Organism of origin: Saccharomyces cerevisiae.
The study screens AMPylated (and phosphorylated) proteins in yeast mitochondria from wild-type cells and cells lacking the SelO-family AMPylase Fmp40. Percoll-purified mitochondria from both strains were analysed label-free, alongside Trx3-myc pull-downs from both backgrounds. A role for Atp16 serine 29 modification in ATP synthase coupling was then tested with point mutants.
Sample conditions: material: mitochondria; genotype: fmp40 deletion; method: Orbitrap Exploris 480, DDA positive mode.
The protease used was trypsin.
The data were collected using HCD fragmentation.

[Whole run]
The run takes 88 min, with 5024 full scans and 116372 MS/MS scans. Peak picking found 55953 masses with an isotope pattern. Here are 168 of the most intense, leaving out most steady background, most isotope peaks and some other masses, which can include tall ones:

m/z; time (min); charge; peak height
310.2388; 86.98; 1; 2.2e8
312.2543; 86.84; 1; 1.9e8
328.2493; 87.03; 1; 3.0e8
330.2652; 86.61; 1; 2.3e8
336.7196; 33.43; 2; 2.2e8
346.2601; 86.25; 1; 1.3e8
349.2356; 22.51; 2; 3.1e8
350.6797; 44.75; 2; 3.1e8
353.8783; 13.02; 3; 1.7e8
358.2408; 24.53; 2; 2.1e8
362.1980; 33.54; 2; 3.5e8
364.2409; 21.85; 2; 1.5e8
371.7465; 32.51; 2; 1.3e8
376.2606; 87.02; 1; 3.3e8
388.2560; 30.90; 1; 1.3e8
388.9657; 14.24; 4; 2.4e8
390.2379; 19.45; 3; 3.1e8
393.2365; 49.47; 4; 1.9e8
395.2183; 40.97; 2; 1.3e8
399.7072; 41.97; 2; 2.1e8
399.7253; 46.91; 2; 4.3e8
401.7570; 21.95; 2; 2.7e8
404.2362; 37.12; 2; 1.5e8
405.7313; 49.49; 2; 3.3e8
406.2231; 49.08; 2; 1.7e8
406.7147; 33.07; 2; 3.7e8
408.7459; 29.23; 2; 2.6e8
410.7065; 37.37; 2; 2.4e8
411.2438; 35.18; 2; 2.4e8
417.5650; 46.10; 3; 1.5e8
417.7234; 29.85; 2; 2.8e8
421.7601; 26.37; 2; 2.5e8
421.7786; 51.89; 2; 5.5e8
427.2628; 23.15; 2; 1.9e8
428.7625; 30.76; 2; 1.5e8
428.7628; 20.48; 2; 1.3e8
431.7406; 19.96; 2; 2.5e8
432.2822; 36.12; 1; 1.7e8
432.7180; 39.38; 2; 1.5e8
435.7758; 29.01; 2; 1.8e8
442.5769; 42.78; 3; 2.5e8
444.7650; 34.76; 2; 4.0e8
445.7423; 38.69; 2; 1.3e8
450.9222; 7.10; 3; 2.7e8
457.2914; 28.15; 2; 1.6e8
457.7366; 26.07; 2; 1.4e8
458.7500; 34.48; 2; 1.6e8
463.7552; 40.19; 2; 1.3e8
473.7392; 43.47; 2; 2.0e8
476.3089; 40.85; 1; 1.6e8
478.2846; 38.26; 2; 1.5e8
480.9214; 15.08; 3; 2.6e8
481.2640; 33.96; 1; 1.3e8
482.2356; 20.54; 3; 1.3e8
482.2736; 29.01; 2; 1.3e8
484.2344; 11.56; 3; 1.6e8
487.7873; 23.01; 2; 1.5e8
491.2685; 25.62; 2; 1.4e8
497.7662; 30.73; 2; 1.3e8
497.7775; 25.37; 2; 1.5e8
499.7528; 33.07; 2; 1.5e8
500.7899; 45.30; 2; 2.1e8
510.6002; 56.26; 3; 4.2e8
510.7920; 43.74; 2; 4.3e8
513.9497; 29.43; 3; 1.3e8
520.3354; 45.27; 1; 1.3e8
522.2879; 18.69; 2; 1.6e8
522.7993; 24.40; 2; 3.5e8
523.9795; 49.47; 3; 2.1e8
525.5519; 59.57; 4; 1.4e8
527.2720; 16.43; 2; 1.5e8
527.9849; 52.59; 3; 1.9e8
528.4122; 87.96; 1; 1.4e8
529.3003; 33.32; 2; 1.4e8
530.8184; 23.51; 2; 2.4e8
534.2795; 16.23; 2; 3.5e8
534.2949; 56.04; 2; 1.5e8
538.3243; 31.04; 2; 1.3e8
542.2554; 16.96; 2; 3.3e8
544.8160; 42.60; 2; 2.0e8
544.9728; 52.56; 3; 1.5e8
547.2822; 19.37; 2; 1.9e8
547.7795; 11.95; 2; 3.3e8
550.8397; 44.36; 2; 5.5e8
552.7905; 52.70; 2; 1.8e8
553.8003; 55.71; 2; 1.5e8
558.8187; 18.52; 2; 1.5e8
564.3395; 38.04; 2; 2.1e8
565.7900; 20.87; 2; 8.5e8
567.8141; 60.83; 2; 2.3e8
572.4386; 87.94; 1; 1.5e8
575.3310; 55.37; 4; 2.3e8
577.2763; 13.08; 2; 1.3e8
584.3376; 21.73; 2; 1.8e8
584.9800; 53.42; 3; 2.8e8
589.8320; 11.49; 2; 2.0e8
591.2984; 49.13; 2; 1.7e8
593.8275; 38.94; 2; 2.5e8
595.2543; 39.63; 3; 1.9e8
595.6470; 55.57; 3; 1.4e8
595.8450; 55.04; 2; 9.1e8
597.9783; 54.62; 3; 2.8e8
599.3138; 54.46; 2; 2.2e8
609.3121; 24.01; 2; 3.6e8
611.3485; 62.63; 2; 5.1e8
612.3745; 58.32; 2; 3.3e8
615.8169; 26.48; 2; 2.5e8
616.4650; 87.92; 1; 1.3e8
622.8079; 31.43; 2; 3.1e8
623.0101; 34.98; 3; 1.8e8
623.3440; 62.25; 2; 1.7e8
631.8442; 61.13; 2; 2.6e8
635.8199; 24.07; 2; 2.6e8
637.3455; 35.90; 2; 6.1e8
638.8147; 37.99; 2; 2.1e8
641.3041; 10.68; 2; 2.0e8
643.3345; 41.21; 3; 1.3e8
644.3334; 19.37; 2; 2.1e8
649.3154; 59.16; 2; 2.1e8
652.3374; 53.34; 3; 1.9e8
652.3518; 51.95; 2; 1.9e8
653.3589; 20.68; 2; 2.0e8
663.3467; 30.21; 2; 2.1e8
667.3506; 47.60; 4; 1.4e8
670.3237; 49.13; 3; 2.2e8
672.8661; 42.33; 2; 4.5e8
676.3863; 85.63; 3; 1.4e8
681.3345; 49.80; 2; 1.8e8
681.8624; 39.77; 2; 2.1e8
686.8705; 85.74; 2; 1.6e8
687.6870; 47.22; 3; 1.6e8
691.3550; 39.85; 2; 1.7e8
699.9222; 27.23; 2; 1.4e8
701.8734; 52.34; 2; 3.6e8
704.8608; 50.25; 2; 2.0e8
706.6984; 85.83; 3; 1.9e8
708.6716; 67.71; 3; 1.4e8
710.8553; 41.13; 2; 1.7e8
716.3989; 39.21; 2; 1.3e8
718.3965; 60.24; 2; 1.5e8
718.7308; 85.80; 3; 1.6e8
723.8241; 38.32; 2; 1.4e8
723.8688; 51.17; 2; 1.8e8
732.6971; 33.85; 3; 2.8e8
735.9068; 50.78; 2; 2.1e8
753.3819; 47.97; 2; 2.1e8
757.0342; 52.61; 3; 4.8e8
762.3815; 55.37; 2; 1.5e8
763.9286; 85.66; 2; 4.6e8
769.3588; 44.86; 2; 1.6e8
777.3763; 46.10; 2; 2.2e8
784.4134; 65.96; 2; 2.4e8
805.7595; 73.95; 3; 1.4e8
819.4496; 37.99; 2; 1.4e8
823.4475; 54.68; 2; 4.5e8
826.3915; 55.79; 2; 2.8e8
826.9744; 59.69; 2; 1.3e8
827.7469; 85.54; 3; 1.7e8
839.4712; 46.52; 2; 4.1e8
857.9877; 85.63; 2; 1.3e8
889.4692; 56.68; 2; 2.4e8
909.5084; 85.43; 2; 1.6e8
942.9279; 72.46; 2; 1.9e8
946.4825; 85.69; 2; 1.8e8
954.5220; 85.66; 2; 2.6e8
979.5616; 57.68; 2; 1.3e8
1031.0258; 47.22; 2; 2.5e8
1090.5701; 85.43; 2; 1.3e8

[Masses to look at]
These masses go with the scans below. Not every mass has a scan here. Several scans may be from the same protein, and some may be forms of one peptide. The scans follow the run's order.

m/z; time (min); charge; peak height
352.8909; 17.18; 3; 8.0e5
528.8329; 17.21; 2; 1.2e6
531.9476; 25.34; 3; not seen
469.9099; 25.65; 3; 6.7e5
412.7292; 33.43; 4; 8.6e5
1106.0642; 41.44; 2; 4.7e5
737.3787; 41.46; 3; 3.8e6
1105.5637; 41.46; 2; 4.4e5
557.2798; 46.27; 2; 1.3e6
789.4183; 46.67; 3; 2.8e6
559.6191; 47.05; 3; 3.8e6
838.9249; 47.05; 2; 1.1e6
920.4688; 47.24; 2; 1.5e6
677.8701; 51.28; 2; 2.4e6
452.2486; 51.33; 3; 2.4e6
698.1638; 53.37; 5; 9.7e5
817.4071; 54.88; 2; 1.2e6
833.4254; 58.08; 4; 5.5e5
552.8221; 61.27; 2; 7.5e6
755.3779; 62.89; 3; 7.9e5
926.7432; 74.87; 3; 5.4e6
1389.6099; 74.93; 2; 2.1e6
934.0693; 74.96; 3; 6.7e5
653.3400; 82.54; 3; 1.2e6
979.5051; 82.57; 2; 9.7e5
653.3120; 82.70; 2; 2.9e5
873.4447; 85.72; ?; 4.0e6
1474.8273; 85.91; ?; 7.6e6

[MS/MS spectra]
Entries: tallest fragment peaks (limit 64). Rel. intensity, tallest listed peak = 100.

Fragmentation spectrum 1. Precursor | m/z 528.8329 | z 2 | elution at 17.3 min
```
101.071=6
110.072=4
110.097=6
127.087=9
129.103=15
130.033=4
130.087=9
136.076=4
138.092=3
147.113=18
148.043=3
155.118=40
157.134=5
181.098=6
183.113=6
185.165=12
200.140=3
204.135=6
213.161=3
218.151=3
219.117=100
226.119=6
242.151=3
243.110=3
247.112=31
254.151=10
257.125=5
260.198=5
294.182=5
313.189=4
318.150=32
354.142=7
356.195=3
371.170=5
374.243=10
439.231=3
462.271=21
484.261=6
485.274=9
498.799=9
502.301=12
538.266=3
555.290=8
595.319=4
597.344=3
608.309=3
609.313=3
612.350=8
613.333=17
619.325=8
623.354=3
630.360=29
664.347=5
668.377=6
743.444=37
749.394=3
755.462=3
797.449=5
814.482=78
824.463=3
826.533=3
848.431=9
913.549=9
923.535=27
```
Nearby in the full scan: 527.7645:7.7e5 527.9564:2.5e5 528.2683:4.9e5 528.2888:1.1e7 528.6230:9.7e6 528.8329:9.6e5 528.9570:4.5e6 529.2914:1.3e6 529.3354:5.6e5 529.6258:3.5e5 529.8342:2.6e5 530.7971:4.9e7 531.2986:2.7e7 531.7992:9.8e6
Ion assignments:
101.071 immonium Q
129.103 y1-H2O
130.087 y1-NH3
147.113 y1
183.113 b2-NH3
200.140 b2
260.198 y2
Peptide call: AKERLQALK
Certainty: 90%
Source protein: Transcription regulatory protein SNF2 (SNF2, P22082)

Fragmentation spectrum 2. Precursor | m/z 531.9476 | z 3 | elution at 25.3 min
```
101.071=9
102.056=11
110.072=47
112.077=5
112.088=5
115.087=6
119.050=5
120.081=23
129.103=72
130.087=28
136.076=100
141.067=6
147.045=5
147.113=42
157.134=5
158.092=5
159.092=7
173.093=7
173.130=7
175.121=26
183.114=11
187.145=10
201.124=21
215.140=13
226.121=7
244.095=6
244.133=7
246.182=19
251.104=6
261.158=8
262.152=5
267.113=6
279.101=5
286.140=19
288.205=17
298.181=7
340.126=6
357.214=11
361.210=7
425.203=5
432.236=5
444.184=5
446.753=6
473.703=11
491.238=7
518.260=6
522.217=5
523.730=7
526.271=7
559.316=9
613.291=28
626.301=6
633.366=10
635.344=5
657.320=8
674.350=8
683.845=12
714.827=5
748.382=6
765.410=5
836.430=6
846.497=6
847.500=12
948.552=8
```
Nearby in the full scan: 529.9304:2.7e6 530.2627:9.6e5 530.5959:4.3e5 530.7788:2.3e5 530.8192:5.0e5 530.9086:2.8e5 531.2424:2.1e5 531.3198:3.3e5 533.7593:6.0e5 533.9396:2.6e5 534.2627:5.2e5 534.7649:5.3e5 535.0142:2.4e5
Ion assignments: none
Peptide call: unassigned

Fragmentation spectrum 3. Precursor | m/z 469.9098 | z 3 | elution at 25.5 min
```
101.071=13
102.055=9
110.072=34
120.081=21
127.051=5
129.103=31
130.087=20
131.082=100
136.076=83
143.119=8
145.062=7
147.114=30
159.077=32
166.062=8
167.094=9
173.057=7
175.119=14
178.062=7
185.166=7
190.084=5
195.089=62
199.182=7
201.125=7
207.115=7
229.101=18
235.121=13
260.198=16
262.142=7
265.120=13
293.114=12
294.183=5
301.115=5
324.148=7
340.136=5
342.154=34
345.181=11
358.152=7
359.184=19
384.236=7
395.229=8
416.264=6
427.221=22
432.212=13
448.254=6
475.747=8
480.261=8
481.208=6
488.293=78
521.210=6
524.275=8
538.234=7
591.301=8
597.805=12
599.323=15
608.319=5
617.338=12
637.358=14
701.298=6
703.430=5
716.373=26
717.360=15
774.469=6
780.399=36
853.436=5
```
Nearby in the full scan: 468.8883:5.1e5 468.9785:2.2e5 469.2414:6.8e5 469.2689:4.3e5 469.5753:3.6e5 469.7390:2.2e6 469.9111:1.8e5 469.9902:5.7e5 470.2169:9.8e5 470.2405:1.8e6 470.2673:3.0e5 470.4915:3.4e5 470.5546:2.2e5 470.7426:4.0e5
Ion assignments:
102.055 immonium E
110.072 immonium H
120.081 immonium F
129.103 y1-H2O
130.087 y1-NH3
147.114 y1
262.142 y2
359.184 b5(2+)
591.301 y5
717.360 b5
Peptide call: HREFFVTEVDK via the M+1 peak
Certainty: 60%
Source protein: Cytochrome B pre-mRNA-processing protein 2 (CBP2, P03874), if the peptide is right

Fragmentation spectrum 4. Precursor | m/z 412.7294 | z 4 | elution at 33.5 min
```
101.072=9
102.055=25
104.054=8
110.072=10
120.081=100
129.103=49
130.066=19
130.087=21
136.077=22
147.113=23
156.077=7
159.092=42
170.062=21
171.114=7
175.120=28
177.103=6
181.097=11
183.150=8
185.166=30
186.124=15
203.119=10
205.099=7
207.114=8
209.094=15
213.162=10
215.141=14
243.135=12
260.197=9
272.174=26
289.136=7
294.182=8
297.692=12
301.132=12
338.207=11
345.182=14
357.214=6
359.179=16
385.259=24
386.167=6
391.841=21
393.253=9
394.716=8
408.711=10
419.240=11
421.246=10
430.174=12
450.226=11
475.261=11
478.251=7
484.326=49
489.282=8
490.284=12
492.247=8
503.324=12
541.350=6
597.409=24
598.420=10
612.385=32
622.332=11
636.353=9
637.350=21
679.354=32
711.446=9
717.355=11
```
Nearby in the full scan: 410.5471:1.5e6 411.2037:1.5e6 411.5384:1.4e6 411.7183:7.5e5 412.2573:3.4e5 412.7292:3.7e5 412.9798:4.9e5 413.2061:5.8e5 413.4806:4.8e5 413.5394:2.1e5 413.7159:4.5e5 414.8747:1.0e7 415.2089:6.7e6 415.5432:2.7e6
Ion assignments:
102.055 immonium E
110.072 immonium H
120.081 immonium F
129.103 y1-H2O
130.087 y1-NH3
147.113 y1
260.197 y2
357.214 y6-H2O(2+)
359.179 b5(2+)
408.711 b6(2+)
450.226 b7-H2O(2+)
503.324 y4
717.355 b5
Peptide call: HREFFVTEVDKLK
Certainty: 70%
Source protein: Cytochrome B pre-mRNA-processing protein 2 (CBP2, P03874), if the peptide is right

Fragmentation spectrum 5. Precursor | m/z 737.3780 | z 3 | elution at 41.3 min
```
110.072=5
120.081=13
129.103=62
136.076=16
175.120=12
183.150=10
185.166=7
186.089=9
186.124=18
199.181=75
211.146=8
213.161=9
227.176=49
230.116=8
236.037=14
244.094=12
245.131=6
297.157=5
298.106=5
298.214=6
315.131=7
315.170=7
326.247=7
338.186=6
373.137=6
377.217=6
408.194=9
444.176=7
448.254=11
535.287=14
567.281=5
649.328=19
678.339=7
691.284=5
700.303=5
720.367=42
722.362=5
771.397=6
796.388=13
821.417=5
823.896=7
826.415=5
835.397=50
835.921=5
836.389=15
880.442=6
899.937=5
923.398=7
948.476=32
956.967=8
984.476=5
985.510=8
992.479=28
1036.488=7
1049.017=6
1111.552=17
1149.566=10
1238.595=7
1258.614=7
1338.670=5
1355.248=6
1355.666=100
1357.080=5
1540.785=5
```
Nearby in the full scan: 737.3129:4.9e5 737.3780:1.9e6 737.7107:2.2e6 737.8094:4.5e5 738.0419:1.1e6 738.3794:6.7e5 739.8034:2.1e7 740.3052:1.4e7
Ion assignments:
120.081 immonium F
136.076 immonium Y
175.120 y1
186.089 int AN
186.124 int GK
199.181 a2
227.176 b2
244.094 int NE
245.131 int PF
297.157 int EGK-H2O
298.214 b3
315.131 int ANE
315.170 int EGK
373.137 int NEE
377.217 y3
408.194 int PFY
444.176 int ANEE
448.254 y4
535.287 y5
649.328 y6
678.339 y12(2+)
720.367 y7
826.415 y15-H2O(2+)
835.397 y8
899.937 y16(2+)
948.476 y9
956.967 y17(2+)
992.479 y18(2+)
1049.017 y19(2+)
1111.552 y10
1258.614 y11
1355.666 y12
1540.785 y14
Peptide call: ILANEEGKPFYLDANSATTR
Certainty: 99%
Source protein: Cytochrome B pre-mRNA-processing protein 2 (CBP2, P03874)

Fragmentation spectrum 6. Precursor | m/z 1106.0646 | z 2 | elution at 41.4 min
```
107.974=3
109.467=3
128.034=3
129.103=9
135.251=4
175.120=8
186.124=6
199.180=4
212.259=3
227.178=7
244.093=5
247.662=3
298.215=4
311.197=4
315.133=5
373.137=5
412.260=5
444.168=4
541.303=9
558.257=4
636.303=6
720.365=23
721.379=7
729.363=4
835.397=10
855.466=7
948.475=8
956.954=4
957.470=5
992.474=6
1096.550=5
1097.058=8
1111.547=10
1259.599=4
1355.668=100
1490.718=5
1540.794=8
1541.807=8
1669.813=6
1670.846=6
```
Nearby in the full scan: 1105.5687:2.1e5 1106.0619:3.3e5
Ion assignments:
175.120 y1
186.124 int GK
199.180 a2
227.178 b2
244.093 int NE
298.215 b3
315.133 int ANE
373.137 int NEE
412.260 b4
541.303 b5
636.303 int PFYLD
720.365 y7
835.397 y8
855.466 b8
948.475 y9
956.954 y17(2+)
992.474 y18(2+)
1096.550 precursor-H2O(2+)
1097.058 precursor-NH3(2+)
1111.547 y10
1355.668 y12
1540.794 y14
1541.807 y14 M+1
1669.813 y15
Peptide call: ILANEEGKPFYLDANSATTR via the M+1 peak
Certainty: 99%
Source protein: Cytochrome B pre-mRNA-processing protein 2 (CBP2, P03874)

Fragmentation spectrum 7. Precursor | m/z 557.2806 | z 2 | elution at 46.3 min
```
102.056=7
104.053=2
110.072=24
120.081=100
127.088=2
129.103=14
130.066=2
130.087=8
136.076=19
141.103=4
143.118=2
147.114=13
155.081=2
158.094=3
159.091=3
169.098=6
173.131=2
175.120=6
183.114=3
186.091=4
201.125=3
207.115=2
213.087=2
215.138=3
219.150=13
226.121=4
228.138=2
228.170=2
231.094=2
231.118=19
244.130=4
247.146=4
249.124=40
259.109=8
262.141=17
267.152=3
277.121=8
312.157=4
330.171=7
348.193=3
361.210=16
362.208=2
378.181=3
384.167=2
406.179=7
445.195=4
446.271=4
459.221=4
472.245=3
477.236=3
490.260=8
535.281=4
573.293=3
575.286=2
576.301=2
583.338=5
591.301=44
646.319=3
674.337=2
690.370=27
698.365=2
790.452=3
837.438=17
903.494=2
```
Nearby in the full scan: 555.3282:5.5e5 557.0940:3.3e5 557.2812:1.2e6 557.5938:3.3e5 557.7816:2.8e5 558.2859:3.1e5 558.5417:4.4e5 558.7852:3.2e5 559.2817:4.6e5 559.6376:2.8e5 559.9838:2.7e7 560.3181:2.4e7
Ion assignments:
102.056 a1
120.081 immonium F
129.103 y1-H2O
130.087 y1-NH3
147.114 y1
173.131 int VT-CO
183.114 int VT-H2O
201.125 int VT
219.150 int FV-CO
244.130 y2-H2O
247.146 int FV
249.124 a2
259.109 b2-H2O
262.141 y2
277.121 b2
348.193 int FVT
361.210 y3
406.179 b3-H2O
445.195 int TEVD
472.245 y4-H2O
477.236 int FVTE
573.293 y5-H2O
591.301 y5
690.370 y6
837.438 y7
Peptide call: EFFVTEVDK
Certainty: 99%
Source protein: Cytochrome B pre-mRNA-processing protein 2 (CBP2, P03874)

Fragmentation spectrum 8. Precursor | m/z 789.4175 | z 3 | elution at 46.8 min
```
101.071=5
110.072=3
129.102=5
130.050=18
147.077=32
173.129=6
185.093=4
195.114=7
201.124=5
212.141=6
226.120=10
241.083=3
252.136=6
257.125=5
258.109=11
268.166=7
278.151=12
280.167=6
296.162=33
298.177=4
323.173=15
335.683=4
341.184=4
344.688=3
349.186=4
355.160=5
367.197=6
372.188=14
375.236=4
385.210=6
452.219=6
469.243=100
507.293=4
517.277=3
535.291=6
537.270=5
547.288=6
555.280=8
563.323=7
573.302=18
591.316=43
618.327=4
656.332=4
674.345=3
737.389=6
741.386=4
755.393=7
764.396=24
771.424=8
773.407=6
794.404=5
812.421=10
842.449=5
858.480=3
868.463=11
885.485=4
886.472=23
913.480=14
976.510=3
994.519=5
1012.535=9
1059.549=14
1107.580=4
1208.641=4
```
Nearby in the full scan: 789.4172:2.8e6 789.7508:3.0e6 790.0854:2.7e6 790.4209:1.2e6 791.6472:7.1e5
Ion assignments:
101.071 immonium Q
130.050 y1-NH3
147.077 y1
173.129 a2
185.093 int PS
195.114 int PP
201.124 b2
226.120 int PQ
257.125 y2-H2O
258.109 y2-NH3
278.151 int PPT-H2O
280.167 b3-H2O
296.162 int PPT
298.177 b3
323.173 int PPQ
341.184 int TPAA
355.160 y3-NH3
367.197 b4-H2O
372.188 y3
385.210 b4
452.219 y4-NH3
469.243 y4
535.291 int PAAPPT
591.316 int PPTPPT
618.327 int PPTPPQ
755.393 b8-H2O
764.396 y7
773.407 b8
994.519 b11-H2O
1012.535 b11
1059.549 y10
Peptide call: VTPSLSSTPAAPPTPPTPPTPPQQ
Certainty: 90%
Source protein: Protein ECM19 (ECM19, Q06011)

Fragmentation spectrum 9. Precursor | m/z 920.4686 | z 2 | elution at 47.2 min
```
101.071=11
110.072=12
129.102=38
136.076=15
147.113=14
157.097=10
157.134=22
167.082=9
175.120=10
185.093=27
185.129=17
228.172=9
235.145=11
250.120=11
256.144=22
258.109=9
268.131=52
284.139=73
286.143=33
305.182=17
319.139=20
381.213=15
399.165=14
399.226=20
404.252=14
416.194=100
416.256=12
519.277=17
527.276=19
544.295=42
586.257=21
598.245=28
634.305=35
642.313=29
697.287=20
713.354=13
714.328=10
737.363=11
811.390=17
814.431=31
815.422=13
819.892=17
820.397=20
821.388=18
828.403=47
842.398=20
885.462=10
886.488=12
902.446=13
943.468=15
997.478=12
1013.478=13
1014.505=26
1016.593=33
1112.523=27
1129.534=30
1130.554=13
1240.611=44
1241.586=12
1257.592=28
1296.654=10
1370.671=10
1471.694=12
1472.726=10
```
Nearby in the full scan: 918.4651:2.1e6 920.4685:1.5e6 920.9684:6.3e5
Ion assignments:
101.071 immonium Q
157.134 a2
185.129 b2
258.109 int AEG
268.131 int PST-H2O
286.143 int PST
319.139 y2
399.165 y3-NH3
399.226 int PSTL
416.194 y3
544.295 y4
642.313 int PSTLQD
814.431 y7
819.892 y15-NH3(2+)
820.397 y15-NH3(2+) M+1
828.403 y15(2+)
943.468 y8
997.478 y9-NH3
1014.505 y9
1112.523 y10-NH3
1129.534 y10
1257.592 y11
1296.654 b13
1370.671 y12
1471.694 y13
Peptide call: LAPSTLQDAEGNVKPWN
Certainty: 99%
Source protein: ATP synthase subunit H, mitochondrial (ATP14, Q12349)

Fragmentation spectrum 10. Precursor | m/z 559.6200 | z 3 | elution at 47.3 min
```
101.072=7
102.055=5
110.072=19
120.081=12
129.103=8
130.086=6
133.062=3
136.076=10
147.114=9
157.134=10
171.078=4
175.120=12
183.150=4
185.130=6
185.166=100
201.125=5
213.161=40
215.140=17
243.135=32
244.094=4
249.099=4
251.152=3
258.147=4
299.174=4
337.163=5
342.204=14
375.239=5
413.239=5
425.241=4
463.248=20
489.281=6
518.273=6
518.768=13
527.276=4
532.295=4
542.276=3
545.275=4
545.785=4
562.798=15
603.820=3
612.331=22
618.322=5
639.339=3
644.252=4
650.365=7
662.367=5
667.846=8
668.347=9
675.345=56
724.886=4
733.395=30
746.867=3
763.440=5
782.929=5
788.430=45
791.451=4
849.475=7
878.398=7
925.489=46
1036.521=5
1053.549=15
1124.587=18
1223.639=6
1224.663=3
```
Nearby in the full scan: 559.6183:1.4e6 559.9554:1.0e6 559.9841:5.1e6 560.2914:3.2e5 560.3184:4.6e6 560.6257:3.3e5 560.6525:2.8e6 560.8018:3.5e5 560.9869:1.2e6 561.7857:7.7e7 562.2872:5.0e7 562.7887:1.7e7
Ion assignments:
102.055 immonium E
110.072 immonium H
120.081 immonium F
129.103 y1-H2O
130.086 y1-NH3
136.076 immonium Y
147.114 y1
157.134 a2
185.130 b2
258.147 y2-H2O
425.241 y7(2+)
542.276 y9-H2O(2+)
639.339 y5
746.867 y12(2+)
849.475 y7
Peptide call: IAPM(ox)FDHPLSLYEK
Certainty: 90%
Source protein: Cytochrome B pre-mRNA-processing protein 2 (CBP2, P03874)

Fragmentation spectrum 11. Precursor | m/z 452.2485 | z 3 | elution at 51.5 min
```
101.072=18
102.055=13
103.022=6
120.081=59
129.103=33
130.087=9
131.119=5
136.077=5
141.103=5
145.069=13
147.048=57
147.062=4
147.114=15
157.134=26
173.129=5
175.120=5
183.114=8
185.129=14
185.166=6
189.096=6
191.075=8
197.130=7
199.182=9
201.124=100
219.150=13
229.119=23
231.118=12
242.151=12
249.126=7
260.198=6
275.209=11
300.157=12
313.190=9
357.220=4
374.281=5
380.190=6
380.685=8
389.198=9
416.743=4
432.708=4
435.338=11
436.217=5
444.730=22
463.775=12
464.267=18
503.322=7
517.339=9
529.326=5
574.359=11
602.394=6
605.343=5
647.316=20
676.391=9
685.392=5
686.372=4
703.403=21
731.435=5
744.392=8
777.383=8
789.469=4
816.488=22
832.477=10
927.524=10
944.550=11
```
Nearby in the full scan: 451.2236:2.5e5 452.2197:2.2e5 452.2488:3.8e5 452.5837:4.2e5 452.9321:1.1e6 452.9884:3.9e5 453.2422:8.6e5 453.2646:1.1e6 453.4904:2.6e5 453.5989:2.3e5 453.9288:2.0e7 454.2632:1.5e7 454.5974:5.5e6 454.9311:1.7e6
Against scan 7, the neutral mass is about 241.18 Da heavier. The peaks in common include scan 7's y1. Moved by the same mass: that scan's y2 to 503.322 (y4 here), y3 to 602.394 (y5 here), y5 to 832.477 (y7 here).
Ion assignments:
102.055 a1
120.081 immonium F
129.103 y1-H2O
130.087 y1-NH3
147.114 y1
249.126 a2
260.198 y2
357.220 y6-H2O(2+)
416.743 y7(2+)
503.322 y4
602.394 y5
731.435 y6
832.477 y7
Peptide call: EFFVTEVDKLK
Certainty: 99%
Source protein: Cytochrome B pre-mRNA-processing protein 2 (CBP2, P03874)

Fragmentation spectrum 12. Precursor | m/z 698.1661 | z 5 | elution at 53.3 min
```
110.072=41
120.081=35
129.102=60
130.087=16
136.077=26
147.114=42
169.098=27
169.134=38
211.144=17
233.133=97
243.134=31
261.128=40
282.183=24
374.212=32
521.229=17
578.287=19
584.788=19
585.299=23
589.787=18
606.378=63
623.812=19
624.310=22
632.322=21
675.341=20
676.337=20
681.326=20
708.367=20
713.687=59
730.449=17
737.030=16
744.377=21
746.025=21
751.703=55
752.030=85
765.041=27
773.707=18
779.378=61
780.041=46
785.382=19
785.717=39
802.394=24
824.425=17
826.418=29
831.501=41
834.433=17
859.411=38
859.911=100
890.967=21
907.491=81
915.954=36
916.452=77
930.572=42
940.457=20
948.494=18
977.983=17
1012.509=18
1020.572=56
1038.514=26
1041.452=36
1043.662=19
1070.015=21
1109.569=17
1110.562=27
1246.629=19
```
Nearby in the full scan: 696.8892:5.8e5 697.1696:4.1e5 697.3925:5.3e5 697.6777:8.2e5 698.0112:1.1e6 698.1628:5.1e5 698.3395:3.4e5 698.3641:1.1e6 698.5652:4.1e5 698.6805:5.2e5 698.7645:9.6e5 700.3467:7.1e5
Ion assignments:
110.072 immonium H
129.102 y1-H2O
130.087 y1-NH3
136.077 immonium Y
147.114 y1
632.322 b15(3+)
675.341 b16(3+)
708.367 b11(2+)
713.687 b17(3+)
737.030 y19(3+)
751.703 b18(3+)
780.041 y20(3+)
785.382 b19(3+)
785.717 b19(3+) M+1
826.418 b6
834.433 b13(2+)
890.967 b14(2+)
907.491 y8
1012.509 b16(2+)
1020.572 y9
1070.015 b17(2+)
Peptide call: RYYQSKPLIEHHDINEDNTLLGNYEALIK
Certainty: 90%
Source protein: Probable oxidoreductase AIM17 (AIM17, P23180)

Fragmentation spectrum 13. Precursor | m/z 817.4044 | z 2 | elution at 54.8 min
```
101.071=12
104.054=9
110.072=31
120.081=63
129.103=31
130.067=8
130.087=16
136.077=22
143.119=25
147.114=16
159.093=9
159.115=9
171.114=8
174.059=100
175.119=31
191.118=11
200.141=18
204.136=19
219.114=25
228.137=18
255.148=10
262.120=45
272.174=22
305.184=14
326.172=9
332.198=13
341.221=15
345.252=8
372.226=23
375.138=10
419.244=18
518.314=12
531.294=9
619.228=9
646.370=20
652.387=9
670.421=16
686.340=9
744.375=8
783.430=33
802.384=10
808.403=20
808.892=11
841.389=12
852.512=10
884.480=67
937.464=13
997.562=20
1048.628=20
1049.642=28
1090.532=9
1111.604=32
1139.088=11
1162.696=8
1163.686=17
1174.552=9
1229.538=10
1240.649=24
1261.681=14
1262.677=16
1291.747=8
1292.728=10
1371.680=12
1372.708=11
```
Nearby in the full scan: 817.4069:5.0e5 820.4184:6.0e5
Ion assignments:
101.071 immonium Q
104.054 immonium M
110.072 immonium H
120.081 immonium F
175.119 y1
200.141 int NI-CO
228.137 int NI
255.148 y2-NH3
262.120 b2
272.174 y2
375.138 int NME
419.244 y3
518.314 y4
619.228 b5-NH3
646.370 y5
686.340 y11(2+)
783.430 y6
884.480 y7
997.562 y8
1111.604 y9
1240.649 y10
1371.680 y11
Peptide call: FNMENITHQVFPR via the M+1 peak
Certainty: 99%
Source protein: Cytochrome B pre-mRNA-processing protein 2 (CBP2, P03874)

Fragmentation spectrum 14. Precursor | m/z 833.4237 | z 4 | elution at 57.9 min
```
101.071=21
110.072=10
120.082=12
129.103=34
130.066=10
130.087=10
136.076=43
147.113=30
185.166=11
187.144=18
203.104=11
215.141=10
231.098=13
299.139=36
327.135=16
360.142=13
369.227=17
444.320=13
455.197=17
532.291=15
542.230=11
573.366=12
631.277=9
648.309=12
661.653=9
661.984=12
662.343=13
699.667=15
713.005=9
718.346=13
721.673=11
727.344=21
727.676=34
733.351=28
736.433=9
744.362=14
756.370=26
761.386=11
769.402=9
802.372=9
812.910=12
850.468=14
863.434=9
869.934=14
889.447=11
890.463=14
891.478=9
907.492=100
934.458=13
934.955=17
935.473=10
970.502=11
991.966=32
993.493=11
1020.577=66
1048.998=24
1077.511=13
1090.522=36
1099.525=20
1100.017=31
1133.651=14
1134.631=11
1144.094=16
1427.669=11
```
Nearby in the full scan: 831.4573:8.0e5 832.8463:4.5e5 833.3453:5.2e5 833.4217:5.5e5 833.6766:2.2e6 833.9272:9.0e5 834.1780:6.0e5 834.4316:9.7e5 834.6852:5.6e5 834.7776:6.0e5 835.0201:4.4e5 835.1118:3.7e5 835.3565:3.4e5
Relative to scan 12, this peptide measures about 156.13 Da lighter. Recurring here: scan 12's y1, y8 and y9. Shifted by that mass, divided by the ion's charge: scan 12's b13(2+) to 756.370 (b12(2+) here), b14(2+) to 812.910 (b13(2+) here), b16(2+) to 934.458 (b15(2+) here), b17(2+) to 991.966 (b16(2+) here), b17(3+) to 661.653 (b16(3+) here).
Ion assignments:
101.071 immonium Q
110.072 immonium H
129.103 y1-H2O
130.087 y1-NH3
136.076 immonium Y
147.113 y1
187.144 y3(2+)
215.141 int TL
299.139 a2
327.135 b2
444.320 y4
455.197 b3
542.230 b4
573.366 y5
661.653 b16(3+)
661.984 b16(3+) M+1
699.667 b17(3+)
733.351 b18(3+)
736.433 y6
756.370 b12(2+)
812.910 b13(2+)
850.468 y7
863.434 b7-NH3
869.934 b14(2+)
890.463 y8-NH3
907.492 y8
934.458 b15(2+)
934.955 b15(2+) M+1
991.966 b16(2+)
1020.577 y9
1048.998 b17(2+)
1090.522 b18-H2O(2+)
1099.525 b18(2+)
1100.017 b18(2+) M+1
1133.651 y10
Peptide call: YYQSKPLIEHHDINEDNTLLGNYEALIK
Certainty: 99%
Source protein: Probable oxidoreductase AIM17 (AIM17, P23180)

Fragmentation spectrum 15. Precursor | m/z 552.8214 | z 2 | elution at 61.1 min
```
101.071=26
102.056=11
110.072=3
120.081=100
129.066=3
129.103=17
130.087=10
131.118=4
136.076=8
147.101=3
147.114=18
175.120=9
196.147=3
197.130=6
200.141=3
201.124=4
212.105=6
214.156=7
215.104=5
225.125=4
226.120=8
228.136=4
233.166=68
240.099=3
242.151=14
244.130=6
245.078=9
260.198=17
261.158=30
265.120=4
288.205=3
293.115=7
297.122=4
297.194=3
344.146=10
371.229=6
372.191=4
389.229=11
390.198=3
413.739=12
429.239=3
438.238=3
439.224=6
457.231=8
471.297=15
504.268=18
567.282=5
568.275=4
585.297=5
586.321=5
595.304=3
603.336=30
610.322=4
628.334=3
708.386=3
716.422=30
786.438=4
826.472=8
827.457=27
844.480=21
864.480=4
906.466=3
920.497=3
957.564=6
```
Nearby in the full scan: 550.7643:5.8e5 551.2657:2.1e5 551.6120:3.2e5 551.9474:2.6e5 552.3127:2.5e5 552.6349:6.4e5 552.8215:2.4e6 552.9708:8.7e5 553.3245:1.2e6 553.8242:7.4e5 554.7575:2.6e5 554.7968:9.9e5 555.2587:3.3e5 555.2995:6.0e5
Ion assignments:
101.071 immonium Q
102.056 immonium E
120.081 immonium F
129.103 y1-H2O
130.087 y1-NH3
147.114 y1
214.156 int LQ-CO
215.104 int VD
233.166 a2
242.151 int LQ
245.078 int DE
260.198 y2
261.158 b2
344.146 int VDE
371.229 y3-H2O
372.191 b3-NH3
413.739 y7-H2O(2+)
457.231 int IVDE
504.268 y4
603.336 y5
716.422 y6
826.472 y7-H2O
827.457 y7-NH3
844.480 y7
957.564 y8
Peptide call: FLQIVDELK
Certainty: 99%
Source protein: rRNA methyltransferase 1, mitochondrial (MRM1, P25270)
Probably mixed in: QVALSEIESLDPGAVK (3+, m/z 552.64): b2 228.136, y5 471.297, y6 586.321, b6 628.334, y8 786.438

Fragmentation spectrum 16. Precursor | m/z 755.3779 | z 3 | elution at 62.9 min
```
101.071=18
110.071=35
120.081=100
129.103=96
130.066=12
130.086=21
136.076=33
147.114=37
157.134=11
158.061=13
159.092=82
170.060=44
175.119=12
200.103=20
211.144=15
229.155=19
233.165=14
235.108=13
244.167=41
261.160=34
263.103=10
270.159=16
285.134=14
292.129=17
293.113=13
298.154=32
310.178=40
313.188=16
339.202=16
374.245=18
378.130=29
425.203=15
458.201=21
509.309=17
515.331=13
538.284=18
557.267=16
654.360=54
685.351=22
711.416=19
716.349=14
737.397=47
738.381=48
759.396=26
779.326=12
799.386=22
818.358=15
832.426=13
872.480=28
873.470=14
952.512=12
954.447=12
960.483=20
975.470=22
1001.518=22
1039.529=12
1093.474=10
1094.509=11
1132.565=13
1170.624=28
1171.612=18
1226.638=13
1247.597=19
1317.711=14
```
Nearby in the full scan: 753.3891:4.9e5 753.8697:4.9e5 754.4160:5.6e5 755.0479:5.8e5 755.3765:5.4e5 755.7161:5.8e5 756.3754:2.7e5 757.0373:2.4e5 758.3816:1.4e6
Ion assignments:
101.071 immonium Q
110.071 immonium H
120.081 immonium F
129.103 y1-H2O
130.086 y1-NH3
136.076 immonium Y
147.114 y1
159.092 immonium W
298.154 b2-NH3
310.178 y2
339.202 int PLQ
425.203 y3
538.284 y4
685.351 y5
716.349 b12(2+)
818.358 b7
832.426 y6
960.483 y7
1170.624 y9
1317.711 y10
Peptide call: WKDGGHHQFPLQFFIDYK via the M+1 peak
Certainty: 98%
Source protein: Probable oxidoreductase AIM17 (AIM17, P23180)

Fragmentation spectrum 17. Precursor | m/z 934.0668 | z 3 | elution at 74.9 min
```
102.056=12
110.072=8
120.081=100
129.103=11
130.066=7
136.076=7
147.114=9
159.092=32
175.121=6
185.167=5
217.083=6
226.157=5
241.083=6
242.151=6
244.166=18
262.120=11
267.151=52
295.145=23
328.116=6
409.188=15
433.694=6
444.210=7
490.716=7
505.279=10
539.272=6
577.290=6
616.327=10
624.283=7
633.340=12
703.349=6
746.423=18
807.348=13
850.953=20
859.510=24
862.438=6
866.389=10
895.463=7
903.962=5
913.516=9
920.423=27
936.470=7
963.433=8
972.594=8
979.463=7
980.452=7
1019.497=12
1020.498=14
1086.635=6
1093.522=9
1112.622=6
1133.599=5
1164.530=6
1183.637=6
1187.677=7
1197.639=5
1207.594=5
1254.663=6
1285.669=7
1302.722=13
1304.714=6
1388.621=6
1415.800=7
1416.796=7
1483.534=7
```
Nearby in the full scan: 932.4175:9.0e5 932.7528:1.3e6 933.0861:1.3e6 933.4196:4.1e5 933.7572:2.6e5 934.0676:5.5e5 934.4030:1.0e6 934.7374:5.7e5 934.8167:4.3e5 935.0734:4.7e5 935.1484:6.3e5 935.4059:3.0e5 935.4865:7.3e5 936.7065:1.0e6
Ion assignments:
102.056 a1
129.103 y1-H2O
147.114 y1
159.092 immonium W
217.083 b2
328.116 b3-H2O
577.290 y5
807.348 y7
920.423 y8
1019.497 y9
1020.498 y9 M+1
Peptide call: ESEEGESEPIEEDWLVLDDAEETK with a sodium ion in place of a proton (+21.982 Da) (unlocalised)
Certainty: 40%
Source protein: ATP synthase subunit H, mitochondrial (ATP14, Q12349), if the peptide is right

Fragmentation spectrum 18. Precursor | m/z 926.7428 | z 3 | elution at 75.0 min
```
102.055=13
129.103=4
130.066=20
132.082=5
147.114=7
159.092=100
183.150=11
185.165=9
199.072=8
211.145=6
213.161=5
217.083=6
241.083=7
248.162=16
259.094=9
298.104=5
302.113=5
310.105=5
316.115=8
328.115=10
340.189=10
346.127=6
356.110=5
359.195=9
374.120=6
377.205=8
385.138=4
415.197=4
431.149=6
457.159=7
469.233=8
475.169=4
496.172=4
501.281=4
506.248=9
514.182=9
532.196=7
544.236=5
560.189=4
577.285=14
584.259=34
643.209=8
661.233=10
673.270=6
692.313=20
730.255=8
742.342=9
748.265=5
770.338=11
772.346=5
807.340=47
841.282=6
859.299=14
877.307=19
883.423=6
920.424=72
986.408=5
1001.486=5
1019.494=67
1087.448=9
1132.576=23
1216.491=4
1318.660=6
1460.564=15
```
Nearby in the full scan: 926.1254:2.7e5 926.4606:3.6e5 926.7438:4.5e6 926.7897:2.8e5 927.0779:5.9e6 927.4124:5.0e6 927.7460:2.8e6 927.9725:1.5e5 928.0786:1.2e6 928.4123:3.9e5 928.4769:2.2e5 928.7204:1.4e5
Ion assignments:
102.055 a1
129.103 y1-H2O
147.114 y1
159.092 immonium W
183.150 int PI-CO
185.165 int LV-CO
199.072 b2-H2O
211.145 int PI
213.161 int LV
217.083 b2
241.083 int EE-H2O
248.162 y2
259.094 int EE
298.104 int EEG-H2O
302.113 int DW
316.115 int EEG
328.115 b3-H2O
340.189 int EPI
346.127 b3
356.110 int EED-H2O
359.195 y3-H2O
374.120 int EED
377.205 y3
415.197 int DWL
457.159 b4-H2O
469.233 int EPIE
475.169 b4
506.248 y4
514.182 b5-H2O
532.196 b5
577.285 y5
584.259 int PIEED
661.233 b6
692.313 y6
730.255 b7-H2O
748.265 b7
770.338 int PIEEDW
807.340 y7
859.299 b8-H2O
877.307 b8
920.424 y8
1001.486 y9-H2O
1019.494 y9
1087.448 b10
1132.576 y10
1216.491 b11
1318.660 y11
1460.564 b13
Peptide call: ESEEGESEPIEEDWLVLDDAEETK
Certainty: 99%
Source protein: ATP synthase subunit H, mitochondrial (ATP14, Q12349)

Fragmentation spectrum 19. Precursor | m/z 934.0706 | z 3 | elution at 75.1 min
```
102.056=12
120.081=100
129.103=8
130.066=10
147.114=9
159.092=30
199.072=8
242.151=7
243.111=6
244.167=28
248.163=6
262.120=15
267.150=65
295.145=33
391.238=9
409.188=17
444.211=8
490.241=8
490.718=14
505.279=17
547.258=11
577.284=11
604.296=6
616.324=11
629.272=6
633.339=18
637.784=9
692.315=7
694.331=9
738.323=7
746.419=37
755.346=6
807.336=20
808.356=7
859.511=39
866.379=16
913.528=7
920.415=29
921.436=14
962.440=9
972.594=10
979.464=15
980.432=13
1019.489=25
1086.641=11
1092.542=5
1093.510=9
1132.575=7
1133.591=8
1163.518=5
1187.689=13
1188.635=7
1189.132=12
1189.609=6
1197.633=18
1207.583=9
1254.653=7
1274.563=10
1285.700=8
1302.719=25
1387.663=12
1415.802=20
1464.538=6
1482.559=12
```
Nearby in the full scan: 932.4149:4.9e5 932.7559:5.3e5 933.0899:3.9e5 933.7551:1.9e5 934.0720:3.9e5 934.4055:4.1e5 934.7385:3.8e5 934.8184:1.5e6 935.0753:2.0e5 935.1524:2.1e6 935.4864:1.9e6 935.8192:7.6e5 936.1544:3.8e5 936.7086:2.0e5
Ion assignments:
102.056 a1
129.103 y1-H2O
147.114 y1
159.092 immonium W
199.072 b2-H2O
248.163 y2
577.284 y5
692.315 y6
807.336 y7
920.415 y8
962.440 y16(2+)
1019.489 y9
1132.575 y10
1163.518 y20(2+)
1464.538 b13-H2O
1482.559 b13
Peptide call: ESEEGESEPIEEDWLVLDDAEETK, carrying a sodium ion in place of a proton (+21.982 Da) at an undetermined site
Certainty: 40%
Source protein: ATP synthase subunit H, mitochondrial (ATP14, Q12349), if the peptide is right

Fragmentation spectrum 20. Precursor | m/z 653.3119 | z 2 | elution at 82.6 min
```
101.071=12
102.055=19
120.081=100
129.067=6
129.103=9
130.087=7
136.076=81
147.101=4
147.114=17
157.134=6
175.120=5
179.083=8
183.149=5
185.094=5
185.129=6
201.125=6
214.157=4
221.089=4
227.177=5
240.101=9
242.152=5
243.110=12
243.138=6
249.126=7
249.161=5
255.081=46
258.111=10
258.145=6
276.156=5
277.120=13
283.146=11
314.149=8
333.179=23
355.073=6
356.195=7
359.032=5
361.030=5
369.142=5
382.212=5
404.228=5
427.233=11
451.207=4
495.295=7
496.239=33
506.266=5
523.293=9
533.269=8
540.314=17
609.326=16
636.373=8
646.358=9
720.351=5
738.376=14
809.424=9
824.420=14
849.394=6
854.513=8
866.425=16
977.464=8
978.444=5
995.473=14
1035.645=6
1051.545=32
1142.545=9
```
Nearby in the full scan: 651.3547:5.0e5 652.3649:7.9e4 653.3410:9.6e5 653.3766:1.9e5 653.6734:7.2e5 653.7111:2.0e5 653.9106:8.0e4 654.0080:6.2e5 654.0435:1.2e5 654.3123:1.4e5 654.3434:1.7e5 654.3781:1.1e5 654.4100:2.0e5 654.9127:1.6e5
Ion assignments:
101.071 immonium Q
102.055 immonium E
120.081 immonium F
129.103 y1-H2O
130.087 y1-NH3
136.076 immonium Y
147.114 y1
240.101 int EQ-H2O
249.126 int FE-CO
258.111 int EQ
258.145 y2-H2O
276.156 y2
277.120 int FE
283.146 a2
333.179 y3
496.239 y4
609.326 y5
720.351 y6-H2O
738.376 y6
849.394 y7-NH3
866.425 y7
977.464 y8-H2O
978.444 y8-NH3
995.473 y8
1142.545 y9
Peptide call: YFEQEIYGEK
Certainty: 90%
Source protein: Cytochrome B pre-mRNA-processing protein 2 (CBP2, P03874)

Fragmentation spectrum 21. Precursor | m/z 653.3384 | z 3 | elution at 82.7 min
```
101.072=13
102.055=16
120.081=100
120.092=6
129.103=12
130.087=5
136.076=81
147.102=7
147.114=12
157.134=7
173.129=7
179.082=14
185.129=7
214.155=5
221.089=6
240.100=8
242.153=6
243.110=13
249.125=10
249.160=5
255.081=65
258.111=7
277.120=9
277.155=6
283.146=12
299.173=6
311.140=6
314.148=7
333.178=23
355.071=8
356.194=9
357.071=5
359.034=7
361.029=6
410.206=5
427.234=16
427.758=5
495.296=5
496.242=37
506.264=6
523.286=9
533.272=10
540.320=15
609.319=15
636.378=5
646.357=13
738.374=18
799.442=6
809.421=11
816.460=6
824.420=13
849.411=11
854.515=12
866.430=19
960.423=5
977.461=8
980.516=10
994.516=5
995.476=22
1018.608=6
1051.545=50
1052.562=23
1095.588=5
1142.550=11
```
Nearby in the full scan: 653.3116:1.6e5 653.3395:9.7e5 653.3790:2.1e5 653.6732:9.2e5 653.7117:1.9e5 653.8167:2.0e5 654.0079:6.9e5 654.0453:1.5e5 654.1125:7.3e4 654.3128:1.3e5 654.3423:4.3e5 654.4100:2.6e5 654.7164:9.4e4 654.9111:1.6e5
Against scan 20, this peptide measures about 652.38 Da heavier. Recurring here: scan 20's y1, y3, y4, y5, y6, y7, y8 and y9.
Ion assignments:
101.072 immonium Q
102.055 immonium E
120.081 immonium F
129.103 y1-H2O
130.087 y1-NH3
136.076 immonium Y
147.114 y1
157.134 a2
185.129 b2
214.155 int QL-CO
240.100 int EQ-H2O
242.153 int QL
243.110 int NQ
249.125 int FE-CO
249.160 int LY-CO
258.111 int EQ
277.120 int FE
277.155 int LY
283.146 int YF-CO
299.173 b3
311.140 int YF
314.148 int ANQ
333.178 y3
356.194 int NQL
410.206 b4-NH3
427.234 b4
496.242 y4
523.286 b5-NH3
540.320 b5
609.319 y5
636.378 b6-NH3
738.374 y6
799.442 b7-NH3
816.460 b7
849.411 y7-NH3
866.430 y7
977.461 y8-H2O
995.476 y8
1142.550 y9
Peptide call: LANQLLYFEQEIYGEK
Certainty: 99%
Source protein: Cytochrome B pre-mRNA-processing protein 2 (CBP2, P03874)

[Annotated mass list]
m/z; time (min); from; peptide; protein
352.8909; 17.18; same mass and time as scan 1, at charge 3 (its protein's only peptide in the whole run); AKERLQALK; SNF2 (rests on one peptide)
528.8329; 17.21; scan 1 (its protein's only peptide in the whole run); AKERLQALK; SNF2 (rests on one peptide)
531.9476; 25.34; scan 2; unknown; -
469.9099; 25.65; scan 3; HREFFVTEVDK via the M+1 peak (uncertain); CBP2, if the peptide is right
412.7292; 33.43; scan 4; HREFFVTEVDKLK (uncertain); CBP2, if the peptide is right
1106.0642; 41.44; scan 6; ILANEEGKPFYLDANSATTR via the M+1 peak; CBP2
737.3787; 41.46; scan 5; ILANEEGKPFYLDANSATTR; CBP2
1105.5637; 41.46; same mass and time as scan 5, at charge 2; ILANEEGKPFYLDANSATTR; CBP2
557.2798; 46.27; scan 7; EFFVTEVDK; CBP2
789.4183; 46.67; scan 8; VTPSLSSTPAAPPTPPTPPTPPQQ; ECM19
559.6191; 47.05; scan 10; IAPM(ox)FDHPLSLYEK; CBP2
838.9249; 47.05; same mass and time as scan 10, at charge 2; IAPM(ox)FDHPLSLYEK; CBP2
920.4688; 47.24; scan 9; LAPSTLQDAEGNVKPWN; ATP14
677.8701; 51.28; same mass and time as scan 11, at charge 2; EFFVTEVDKLK; CBP2
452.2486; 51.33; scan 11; EFFVTEVDKLK; CBP2
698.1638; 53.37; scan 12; RYYQSKPLIEHHDINEDNTLLGNYEALIK; AIM17
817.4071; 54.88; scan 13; FNMENITHQVFPR via the M+1 peak; CBP2
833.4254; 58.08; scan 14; YYQSKPLIEHHDINEDNTLLGNYEALIK; AIM17
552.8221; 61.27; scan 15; FLQIVDELK; MRM1
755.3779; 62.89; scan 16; WKDGGHHQFPLQFFIDYK via the M+1 peak; AIM17
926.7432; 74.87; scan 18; ESEEGESEPIEEDWLVLDDAEETK; ATP14
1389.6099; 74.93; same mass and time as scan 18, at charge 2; ESEEGESEPIEEDWLVLDDAEETK; ATP14
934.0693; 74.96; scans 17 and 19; ESEEGESEPIEEDWLVLDDAEETK plus a sodium ion in place of a proton (+21.982 Da), site not determined (only a guess); ATP14, if the peptide is right
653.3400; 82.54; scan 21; LANQLLYFEQEIYGEK; CBP2
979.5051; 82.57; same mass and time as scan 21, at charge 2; LANQLLYFEQEIYGEK; CBP2
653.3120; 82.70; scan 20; YFEQEIYGEK; CBP2
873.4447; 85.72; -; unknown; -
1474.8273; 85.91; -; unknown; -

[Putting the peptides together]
- Scans 5, 6, 7, 10, 11, 13, 20 and 21: 7 peptides of Cytochrome B pre-mRNA-processing protein 2 (CBP2, P03874). These scans cover residues 25-37, 104-117, 223-233, 257-276 and 506-521 of its 630 residues. Scans 3 and 4 may belong here too.
- Scans 9 and 18: 2 peptides of ATP synthase subunit H, mitochondrial (ATP14, Q12349). These scans cover residues 48-64 and 98-121 of its 124 residues. Scans 17 and 19 may belong here too.
- Scans 12, 14 and 16: 3 peptides of Probable oxidoreductase AIM17 (AIM17, P23180). These scans cover residues 109-126 and 316-344 of its 465 residues.